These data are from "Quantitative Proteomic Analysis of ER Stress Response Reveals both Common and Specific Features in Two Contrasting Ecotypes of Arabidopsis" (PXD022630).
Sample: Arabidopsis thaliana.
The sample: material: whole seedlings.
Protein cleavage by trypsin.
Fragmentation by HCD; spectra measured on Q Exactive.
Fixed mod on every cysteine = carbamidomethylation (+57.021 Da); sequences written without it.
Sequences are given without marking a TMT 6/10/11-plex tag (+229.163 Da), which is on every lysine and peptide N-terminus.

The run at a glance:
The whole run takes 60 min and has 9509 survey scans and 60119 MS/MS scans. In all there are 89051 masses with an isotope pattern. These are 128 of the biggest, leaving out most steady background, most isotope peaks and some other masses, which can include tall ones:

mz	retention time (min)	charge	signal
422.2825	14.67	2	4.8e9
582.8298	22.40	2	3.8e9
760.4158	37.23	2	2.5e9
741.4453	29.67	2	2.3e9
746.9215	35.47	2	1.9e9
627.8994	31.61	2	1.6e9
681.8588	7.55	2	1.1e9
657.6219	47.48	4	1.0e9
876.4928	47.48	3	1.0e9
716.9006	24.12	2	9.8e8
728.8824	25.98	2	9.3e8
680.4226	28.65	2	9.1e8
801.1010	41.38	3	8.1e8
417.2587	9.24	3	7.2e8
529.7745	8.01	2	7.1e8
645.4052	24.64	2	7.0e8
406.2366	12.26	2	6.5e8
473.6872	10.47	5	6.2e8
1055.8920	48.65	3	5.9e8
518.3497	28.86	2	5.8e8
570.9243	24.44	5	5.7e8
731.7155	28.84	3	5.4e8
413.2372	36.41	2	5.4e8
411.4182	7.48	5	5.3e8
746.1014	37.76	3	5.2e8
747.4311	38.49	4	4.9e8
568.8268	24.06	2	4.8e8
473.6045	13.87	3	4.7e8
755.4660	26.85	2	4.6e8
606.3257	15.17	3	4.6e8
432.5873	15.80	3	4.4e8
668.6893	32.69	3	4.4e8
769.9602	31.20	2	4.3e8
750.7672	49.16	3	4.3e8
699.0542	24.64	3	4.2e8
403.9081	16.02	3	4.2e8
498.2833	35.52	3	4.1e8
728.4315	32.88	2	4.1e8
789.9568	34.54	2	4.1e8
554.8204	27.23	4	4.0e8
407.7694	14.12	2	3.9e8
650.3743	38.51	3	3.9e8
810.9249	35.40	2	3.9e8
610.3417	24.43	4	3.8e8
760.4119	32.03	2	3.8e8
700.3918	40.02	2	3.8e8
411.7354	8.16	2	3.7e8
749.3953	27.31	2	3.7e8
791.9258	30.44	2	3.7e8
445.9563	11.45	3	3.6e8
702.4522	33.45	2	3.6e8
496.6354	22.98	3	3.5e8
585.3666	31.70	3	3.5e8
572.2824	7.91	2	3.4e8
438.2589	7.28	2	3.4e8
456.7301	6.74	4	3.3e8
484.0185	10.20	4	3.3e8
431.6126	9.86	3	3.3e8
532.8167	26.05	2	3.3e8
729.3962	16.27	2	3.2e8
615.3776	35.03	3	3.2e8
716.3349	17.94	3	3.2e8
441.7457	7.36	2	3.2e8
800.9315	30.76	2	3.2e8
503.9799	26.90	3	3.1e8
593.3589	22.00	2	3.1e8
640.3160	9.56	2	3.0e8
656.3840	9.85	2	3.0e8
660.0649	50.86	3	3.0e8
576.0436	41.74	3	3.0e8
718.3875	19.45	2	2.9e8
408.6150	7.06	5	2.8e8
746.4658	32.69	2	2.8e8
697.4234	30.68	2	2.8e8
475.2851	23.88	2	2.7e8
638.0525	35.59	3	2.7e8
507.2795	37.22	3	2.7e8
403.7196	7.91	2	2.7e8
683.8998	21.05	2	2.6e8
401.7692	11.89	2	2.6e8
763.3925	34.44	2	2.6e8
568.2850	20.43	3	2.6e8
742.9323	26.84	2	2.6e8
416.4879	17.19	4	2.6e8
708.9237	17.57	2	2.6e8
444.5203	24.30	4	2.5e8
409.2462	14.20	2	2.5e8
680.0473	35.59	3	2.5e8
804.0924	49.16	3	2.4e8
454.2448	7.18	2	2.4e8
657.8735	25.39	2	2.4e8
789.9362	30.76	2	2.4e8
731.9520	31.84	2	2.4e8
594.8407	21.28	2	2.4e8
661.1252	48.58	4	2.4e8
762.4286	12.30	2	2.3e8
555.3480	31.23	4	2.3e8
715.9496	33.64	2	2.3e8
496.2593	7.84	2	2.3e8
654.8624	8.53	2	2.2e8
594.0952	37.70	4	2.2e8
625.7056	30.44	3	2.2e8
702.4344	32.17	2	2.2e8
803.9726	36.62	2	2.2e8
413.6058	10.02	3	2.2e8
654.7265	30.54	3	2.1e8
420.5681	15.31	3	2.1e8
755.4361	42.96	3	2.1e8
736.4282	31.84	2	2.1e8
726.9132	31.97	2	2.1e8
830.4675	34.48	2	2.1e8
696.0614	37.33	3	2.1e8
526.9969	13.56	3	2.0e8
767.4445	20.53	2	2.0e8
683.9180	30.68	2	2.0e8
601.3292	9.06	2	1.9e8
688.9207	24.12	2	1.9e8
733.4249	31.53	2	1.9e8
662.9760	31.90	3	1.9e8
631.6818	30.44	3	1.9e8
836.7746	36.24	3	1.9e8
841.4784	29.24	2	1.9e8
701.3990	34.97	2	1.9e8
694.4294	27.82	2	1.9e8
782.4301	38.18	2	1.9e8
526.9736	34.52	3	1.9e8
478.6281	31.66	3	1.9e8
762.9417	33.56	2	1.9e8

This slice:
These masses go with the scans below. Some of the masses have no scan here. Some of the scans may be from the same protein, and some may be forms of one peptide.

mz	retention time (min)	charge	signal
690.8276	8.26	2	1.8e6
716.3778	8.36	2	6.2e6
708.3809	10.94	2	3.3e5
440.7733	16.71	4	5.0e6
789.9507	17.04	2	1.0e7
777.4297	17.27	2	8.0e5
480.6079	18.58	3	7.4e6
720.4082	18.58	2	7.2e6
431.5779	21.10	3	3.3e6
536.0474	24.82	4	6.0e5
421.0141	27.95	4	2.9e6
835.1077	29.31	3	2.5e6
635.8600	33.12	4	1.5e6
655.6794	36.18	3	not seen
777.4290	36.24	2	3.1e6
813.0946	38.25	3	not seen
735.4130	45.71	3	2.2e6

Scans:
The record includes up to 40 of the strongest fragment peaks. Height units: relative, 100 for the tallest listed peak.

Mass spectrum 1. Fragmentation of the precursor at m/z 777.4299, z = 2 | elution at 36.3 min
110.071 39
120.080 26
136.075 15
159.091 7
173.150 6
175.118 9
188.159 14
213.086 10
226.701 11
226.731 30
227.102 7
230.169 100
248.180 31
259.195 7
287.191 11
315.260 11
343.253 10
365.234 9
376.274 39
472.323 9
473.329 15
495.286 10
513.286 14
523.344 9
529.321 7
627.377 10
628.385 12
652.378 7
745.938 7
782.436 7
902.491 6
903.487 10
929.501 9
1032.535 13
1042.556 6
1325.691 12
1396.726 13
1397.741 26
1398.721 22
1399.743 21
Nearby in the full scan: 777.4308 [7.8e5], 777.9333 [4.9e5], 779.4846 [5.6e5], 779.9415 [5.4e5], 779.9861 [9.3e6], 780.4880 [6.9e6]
Candidate peptides:
1. GPELFEEFK [secure]
Peak annotations: 230.169 = tag ion, 376.274 = y1, 120.080 = immonium F, 513.286 = b3, 287.191 = b1, 495.286 = b3-H2O, 523.344 = y2, 259.195 = a1, 652.378 = y3, 902.491 = b6

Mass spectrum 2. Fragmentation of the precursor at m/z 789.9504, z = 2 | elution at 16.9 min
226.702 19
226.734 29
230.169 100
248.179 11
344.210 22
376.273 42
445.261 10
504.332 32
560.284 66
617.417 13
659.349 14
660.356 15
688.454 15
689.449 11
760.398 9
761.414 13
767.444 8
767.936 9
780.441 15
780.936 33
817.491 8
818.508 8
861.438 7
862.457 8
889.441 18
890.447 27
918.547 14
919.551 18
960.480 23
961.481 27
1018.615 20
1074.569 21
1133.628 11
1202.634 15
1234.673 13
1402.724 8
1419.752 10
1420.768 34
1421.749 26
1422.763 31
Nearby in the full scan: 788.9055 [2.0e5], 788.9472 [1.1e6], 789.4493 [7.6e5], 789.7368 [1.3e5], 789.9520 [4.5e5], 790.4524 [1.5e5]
Candidate peptides:
1. NTDVTEAIQK picked at isotope +2 [secure]
Peak annotations: 230.169 = tag ion, 560.284 = b3, 376.273 = y1, 780.936 = precursor-NH3++ isotope, 504.332 = y2, 961.481 = b7 isotope, 890.447 = b6 isotope, 960.480 = b7, 344.210 = b1, 889.441 = b6, 919.551 = y6 isotope, 660.356 = b4 isotope, 688.454 = y4, 780.441 = precursor-NH3++, 918.547 = y6, 659.349 = b4, 617.417 = y3, 761.414 = b5 isotope, 689.449 = y4 isotope, 445.261 = b2, 760.398 = b5, 818.508 = y5 isotope, 817.491 = y5, 861.438 = a6

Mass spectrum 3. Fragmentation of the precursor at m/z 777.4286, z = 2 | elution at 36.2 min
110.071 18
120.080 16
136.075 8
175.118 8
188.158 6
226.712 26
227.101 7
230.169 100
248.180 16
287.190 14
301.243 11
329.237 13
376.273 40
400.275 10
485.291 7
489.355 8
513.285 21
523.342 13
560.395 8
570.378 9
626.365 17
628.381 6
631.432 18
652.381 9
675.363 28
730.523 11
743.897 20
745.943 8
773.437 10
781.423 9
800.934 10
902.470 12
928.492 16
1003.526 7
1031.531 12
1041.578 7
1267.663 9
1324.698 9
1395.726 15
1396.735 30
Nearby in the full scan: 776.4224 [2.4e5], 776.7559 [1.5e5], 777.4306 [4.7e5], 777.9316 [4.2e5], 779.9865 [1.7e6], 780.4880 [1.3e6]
The same precursor as scan 1 and at about the same time. Shared peaks include scan 1's b1, b3, y1, y2 and y3.
Candidate peptides:
1. GPELFEEFK [secure]
Peak annotations: 230.169 = tag ion, 376.273 = y1, 513.285 = b3, 626.365 = b4, 928.492 = y5, 120.080 = immonium F, 287.190 = b1, 523.342 = y2, 902.470 = b6, 1031.531 = b7, 773.437 = b5, 1267.663 = y8, 652.381 = y3, 781.423 = y4, 485.291 = a3, 1041.578 = y6, 1003.526 = a7

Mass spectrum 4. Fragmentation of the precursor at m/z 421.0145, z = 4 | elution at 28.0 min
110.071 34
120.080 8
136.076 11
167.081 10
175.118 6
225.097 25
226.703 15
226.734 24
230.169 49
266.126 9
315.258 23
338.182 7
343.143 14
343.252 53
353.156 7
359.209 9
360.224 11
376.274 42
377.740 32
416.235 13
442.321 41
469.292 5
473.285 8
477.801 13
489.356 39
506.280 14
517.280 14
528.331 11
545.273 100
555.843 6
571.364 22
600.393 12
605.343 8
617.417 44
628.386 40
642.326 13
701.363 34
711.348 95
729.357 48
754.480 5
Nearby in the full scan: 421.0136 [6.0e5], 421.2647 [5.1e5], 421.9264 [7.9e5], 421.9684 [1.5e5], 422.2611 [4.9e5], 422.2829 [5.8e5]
Candidate peptides:
1. IVEGVLSHQLK [secure]
Peak annotations: 343.252 = b1, 230.169 = tag ion, 617.417 = y3, 376.274 = y1, 442.321 = b2, 628.386 = b4, 489.356 = y2, 110.071 = immonium H, 377.740 = y4++, 225.097 = internal SH, 315.258 = a1, 571.364 = b3, 477.801 = y6++, 600.393 = y3-NH3, 266.126 = internal HQ, 353.156 = internal SHQ, 338.182 = internal LSH, 555.843 = y8++, 754.480 = y4, 469.292 = y6-NH3++

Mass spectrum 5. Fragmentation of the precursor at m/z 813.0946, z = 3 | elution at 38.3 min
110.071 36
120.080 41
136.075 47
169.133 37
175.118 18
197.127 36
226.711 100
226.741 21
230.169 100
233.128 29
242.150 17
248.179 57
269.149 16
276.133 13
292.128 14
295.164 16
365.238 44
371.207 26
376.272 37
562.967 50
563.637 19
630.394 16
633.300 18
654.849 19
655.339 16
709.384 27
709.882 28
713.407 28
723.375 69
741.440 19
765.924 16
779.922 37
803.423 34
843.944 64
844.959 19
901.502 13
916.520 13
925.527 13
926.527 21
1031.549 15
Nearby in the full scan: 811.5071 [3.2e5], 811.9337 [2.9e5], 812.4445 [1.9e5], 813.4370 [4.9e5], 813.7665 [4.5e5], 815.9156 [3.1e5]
Candidate peptides:
1. LGLVECVNHGHLQPYPVLY [favoured]
Peak annotations: 230.169 = tag ion, 723.375 = b11++, 843.944 = b13++, 136.075 = immonium Y, 779.922 = b12++, 110.071 = immonium H, 654.849 = b10++, 295.164 = y2, 655.339 = b10++ isotope, 901.502 = b6

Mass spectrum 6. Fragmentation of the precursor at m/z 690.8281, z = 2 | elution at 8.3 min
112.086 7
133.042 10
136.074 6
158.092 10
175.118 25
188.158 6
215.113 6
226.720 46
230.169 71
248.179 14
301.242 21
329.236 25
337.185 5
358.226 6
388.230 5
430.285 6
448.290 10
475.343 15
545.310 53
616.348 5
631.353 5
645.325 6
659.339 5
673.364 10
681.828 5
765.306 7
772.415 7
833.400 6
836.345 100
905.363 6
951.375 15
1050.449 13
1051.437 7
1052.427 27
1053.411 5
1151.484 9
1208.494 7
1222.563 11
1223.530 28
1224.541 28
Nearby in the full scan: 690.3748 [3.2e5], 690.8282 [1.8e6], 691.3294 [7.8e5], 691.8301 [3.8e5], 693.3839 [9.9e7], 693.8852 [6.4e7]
Candidate peptides:
1. VTN[Deamidated]AGCCGVGR [secure]
Peak annotations: 836.345 = y8, 230.169 = tag ion, 545.310 = b3, 1052.427 = y10, 175.118 = y1, 329.236 = b1, 301.242 = a1, 951.375 = y9, 1050.449 = b8, 673.364 = b5, 133.042 = immonium C(cam), 158.092 = y1-NH3, 1051.437 = b8 isotope, 112.086 = immonium R-NH3, 765.306 = y7, 430.285 = b2, 833.400 = b6, 215.113 = y2-NH3, 388.230 = y4, 616.348 = b4, 681.828 = precursor-H2O++

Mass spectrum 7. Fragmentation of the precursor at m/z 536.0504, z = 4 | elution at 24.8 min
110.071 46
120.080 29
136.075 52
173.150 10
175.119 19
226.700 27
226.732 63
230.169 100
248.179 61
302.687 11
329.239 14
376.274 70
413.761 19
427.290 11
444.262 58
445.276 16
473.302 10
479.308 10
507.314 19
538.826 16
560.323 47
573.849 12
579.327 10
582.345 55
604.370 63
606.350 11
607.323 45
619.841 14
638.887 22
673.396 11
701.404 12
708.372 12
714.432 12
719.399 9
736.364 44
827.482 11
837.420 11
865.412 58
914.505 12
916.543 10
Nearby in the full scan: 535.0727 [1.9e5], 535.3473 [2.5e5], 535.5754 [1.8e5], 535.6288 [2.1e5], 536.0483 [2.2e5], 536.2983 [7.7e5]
Candidate peptides:
1. VN[Deamidated]YEEISKDPMK [probable]
Peak annotations: 230.169 = tag ion, 376.274 = y1, 604.370 = y3, 865.412 = b5, 444.262 = b2, 582.345 = y6++, 136.075 = immonium Y, 560.323 = internal SKD, 607.323 = b3, 736.364 = b4, 638.887 = y7++, 507.314 = y2, 538.826 = y5++, 329.239 = b1, 708.372 = a4, 302.687 = y3++, 837.420 = a5, 673.396 = internal ISKD, 579.327 = a3, 719.399 = y4

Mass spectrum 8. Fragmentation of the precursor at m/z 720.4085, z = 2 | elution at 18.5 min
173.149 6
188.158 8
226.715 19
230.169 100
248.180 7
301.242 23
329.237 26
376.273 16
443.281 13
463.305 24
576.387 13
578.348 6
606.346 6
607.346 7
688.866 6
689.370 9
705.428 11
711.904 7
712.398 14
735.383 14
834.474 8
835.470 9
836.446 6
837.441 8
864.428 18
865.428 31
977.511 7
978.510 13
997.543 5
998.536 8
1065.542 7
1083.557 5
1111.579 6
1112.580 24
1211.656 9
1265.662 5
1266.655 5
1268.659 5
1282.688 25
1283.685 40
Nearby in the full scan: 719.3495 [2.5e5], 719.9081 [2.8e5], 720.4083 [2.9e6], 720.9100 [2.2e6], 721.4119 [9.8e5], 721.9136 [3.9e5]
Candidate peptides:
1. VNYEEISK [secure]
Peak annotations: 230.169 = tag ion, 329.237 = b1, 463.305 = y2, 301.242 = a1, 864.428 = b5, 376.273 = y1, 735.383 = b4, 443.281 = b2, 576.387 = y3, 705.428 = y4, 834.474 = y5, 711.904 = precursor-NH3++, 977.511 = b6, 578.348 = a3, 606.346 = b3, 1111.579 = y7, 997.543 = y6

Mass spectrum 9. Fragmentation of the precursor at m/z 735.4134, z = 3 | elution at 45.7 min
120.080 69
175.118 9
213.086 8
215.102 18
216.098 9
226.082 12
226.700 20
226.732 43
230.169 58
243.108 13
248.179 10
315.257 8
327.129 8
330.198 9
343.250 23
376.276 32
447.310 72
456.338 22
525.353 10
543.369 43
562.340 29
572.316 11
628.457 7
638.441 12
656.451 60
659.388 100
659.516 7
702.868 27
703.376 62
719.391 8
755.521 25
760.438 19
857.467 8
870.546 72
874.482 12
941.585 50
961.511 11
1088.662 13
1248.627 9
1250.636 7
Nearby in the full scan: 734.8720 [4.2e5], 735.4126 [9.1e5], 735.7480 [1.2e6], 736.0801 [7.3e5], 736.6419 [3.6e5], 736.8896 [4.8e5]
Candidate peptides:
1. LISIVDAFNQNTPDAK [secure]
Peak annotations: 659.388 = y4, 870.546 = b6, 447.310 = y2, 120.080 = immonium F, 656.451 = b4, 230.169 = tag ion, 941.585 = b7, 543.369 = b3, 376.276 = y1, 562.340 = y3, 755.521 = b5, 343.250 = b1, 456.338 = b2, 760.438 = y5, 215.102 = internal VD, 243.108 = internal NQ, 1088.662 = b8, 874.482 = y6, 638.441 = b4-H2O, 525.353 = b3-H2O, 330.198 = y4++, 216.098 = internal NT, 315.257 = a1, 213.086 = internal PD, 628.457 = a4

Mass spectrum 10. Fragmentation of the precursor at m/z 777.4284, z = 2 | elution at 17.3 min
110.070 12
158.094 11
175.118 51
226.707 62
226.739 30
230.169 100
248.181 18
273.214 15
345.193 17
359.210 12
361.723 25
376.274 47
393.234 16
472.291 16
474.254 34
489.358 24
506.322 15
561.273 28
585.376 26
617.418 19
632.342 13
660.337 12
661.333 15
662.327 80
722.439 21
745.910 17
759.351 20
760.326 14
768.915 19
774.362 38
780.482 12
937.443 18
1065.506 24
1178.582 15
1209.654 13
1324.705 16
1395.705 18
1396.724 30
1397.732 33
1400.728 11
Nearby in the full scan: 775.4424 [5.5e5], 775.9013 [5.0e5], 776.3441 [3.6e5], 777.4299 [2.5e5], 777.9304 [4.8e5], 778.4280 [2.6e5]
Candidate peptides:
1. DESVNYQLK [secure]
Peak annotations: 230.169 = tag ion, 376.274 = y1, 774.362 = b5, 561.273 = b3, 489.358 = y2, 1065.506 = b7, 768.915 = precursor-NH3++, 617.418 = y3, 937.443 = b6, 345.193 = b1, 1178.582 = b8, 1209.654 = y8, 632.342 = a4, 780.482 = y4, 660.337 = b4

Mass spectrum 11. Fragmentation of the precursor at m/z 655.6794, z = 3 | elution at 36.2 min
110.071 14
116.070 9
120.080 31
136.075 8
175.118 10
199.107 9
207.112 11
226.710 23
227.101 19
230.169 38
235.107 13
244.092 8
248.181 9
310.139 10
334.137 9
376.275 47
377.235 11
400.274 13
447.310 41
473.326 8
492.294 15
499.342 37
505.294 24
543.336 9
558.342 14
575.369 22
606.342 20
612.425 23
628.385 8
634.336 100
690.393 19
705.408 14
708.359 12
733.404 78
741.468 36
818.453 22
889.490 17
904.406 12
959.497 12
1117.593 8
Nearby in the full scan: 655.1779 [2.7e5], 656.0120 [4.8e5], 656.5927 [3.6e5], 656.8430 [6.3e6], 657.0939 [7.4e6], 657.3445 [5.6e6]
Candidate peptides:
1. VAVIELNCETDFVAR [secure]
Peak annotations: 230.169 = tag ion, 499.342 = b3, 741.468 = b5, 120.080 = immonium F, 612.425 = b4, 492.294 = y4, 400.274 = b2, 708.359 = y6, 175.118 = y1

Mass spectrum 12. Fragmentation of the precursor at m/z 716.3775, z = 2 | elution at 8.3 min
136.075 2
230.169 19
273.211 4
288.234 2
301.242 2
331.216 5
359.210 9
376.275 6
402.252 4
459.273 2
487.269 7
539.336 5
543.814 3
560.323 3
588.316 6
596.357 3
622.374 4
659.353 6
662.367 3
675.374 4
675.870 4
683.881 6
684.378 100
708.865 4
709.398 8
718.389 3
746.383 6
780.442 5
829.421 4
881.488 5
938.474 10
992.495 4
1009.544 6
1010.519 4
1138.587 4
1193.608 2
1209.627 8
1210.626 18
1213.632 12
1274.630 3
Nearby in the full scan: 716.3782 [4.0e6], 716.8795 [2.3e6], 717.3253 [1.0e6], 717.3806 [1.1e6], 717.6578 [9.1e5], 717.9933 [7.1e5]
Candidate peptides:
1. EQTASM[Oxidation]YK [secure]
Peak annotations: 684.378 = precursor-CH4SO++, 230.169 = tag ion, 359.210 = b1, 709.398 = y4-CH4SO, 487.269 = b2, 376.275 = y1, 746.383 = b5, 659.353 = b4, 588.316 = b3, 1009.544 = y7-CH4SO, 539.336 = y2, 780.442 = y5-CH4SO, 881.488 = y6-CH4SO, 331.216 = a1, 622.374 = y3-CH4SO, 829.421 = b6-CH4SO, 992.495 = b7-CH4SO, 718.389 = a5, 560.323 = a3, 136.075 = immonium Y, 459.273 = a2

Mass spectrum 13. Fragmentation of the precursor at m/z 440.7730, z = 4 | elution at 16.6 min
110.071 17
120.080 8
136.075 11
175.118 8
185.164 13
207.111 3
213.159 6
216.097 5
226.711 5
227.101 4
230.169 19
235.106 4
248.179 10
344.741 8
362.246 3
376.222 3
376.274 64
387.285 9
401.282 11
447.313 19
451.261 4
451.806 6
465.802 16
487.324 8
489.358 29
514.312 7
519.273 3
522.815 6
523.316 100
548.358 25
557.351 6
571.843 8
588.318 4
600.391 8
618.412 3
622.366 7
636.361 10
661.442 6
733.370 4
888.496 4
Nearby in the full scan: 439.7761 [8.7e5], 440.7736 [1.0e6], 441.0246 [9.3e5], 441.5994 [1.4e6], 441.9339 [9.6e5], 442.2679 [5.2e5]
Candidate peptides:
1. KTIEDPEIK [secure]
Peak annotations: 523.316 = b5++, 376.274 = y1, 489.358 = y2, 230.169 = tag ion, 465.802 = b4++, 401.282 = b3++, 636.361 = b7++, 344.741 = b2++, 571.843 = b6++, 600.391 = y3-H2O, 514.312 = b5-H2O++, 227.101 = internal PE

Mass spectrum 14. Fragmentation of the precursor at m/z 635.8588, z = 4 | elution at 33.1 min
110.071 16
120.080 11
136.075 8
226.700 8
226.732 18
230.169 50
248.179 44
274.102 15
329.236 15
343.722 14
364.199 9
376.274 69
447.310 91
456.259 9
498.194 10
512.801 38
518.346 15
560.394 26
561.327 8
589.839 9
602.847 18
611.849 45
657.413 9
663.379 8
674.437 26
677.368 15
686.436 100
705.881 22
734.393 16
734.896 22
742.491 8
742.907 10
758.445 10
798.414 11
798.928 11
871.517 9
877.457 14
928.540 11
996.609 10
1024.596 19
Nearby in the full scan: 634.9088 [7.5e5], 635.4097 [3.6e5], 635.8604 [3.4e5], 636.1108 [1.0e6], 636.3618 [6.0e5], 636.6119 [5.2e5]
Candidate peptides: no confident match

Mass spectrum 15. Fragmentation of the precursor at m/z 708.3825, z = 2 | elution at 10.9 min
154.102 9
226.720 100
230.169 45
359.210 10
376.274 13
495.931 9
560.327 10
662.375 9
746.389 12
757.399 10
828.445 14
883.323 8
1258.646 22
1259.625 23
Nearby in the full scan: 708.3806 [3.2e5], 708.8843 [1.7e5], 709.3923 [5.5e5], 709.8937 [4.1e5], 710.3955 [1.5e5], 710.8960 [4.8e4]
Against scan 12, the neutral mass is about 15.99 Da lighter. The peaks in common include scan 12's b1, b5 and y1.
Candidate peptides:
1. EQTASMYK [secure]
Peak annotations: 230.169 = tag ion, 828.445 = y5, 376.274 = y1, 746.389 = b5, 757.399 = y4, 560.327 = a3, 359.210 = b1

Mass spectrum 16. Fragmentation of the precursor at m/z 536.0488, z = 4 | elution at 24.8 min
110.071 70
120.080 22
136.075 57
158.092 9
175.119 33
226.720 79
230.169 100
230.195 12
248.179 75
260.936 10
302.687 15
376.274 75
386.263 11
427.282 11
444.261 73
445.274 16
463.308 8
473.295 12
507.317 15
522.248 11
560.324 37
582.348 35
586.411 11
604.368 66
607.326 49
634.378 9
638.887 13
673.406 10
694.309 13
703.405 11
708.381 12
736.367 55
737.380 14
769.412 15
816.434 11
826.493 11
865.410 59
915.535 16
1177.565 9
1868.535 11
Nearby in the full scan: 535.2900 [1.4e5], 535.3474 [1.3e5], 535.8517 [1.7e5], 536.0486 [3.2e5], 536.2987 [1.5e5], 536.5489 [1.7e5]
Same precursor as scan 7 and at about the same time. Shared peaks include that scan's b4, b5, y1, y2, y3, y3++, y6++ and y7++.
Candidate peptides:
1. VN[Deamidated]YEEISKDPMK [secure]
Peak annotations: 230.169 = tag ion, 376.274 = y1, 444.261 = b2, 604.368 = y3, 865.410 = b5, 136.075 = immonium Y, 736.367 = b4, 607.326 = b3, 560.324 = internal SKD, 582.348 = y6++, 507.317 = y2, 302.687 = y3++, 769.412 = b9++, 737.380 = b4 isotope, 638.887 = y7++, 473.295 = internal KD, 708.381 = a4, 703.405 = y8++, 673.406 = internal ISKD

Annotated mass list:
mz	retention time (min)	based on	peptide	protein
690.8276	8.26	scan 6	VTN[Deamidated]AGCCGVGR	At5g45670 (or a close relative)
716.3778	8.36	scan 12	EQTASM[Oxidation]YK	EBP1
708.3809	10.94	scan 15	EQTASMYK	EBP1
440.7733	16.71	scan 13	KTIEDPEIK	EBP1
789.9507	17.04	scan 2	NTDVTEAIQK picked at isotope +2	EBP1
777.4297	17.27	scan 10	DESVNYQLK	EBP1
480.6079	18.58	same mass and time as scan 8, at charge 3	VNYEEISK	CLPP4
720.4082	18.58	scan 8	VNYEEISK	CLPP4
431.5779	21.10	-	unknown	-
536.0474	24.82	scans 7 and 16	VN[Deamidated]YEEISKDPMK	CLPP4
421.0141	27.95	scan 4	IVEGVLSHQLK	EBP1
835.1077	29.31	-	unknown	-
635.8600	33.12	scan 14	unknown	-
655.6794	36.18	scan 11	VAVIELNCETDFVAR	EFTS
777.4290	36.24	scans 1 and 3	GPELFEEFK	EFTS
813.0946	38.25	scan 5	LGLVECVNHGHLQPYPVLY (uncertain)	EBP1, if the peptide is right
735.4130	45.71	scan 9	LISIVDAFNQNTPDAK	At5g45670

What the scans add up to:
- Scans 1, 3 and 11: 2 peptides of Elongation factor Ts, mitochondrial (EFTS, Q5XF75). These scans cover residues 140-154 and 186-194 of its 395 residues.
- Scans 2, 4, 10, 12, 13 and 15: 5 peptides of ERBB-3 BINDING PROTEIN 1 (EBP1, Q96327). These scans cover residues 60-67, 162-171, 180-190, 248-256 and 341-349 of its 392 residues. Scan 5 may belong here too.
- Scans 6 and 9: 2 peptides of GDSL esterase/lipase At5g45670 (At5g45670, Q9FK75). These scans cover residues 253-268 and 292-302 of its 362 residues. 1 of the peptides could also come from a close relative.
- Scans 7, 8 and 16: 2 peptides of ATP-dependent Clp protease proteolytic subunit 4, chloroplastic (CLPP4, Q94B60). These scans cover residues 269-280 of its 292 residues.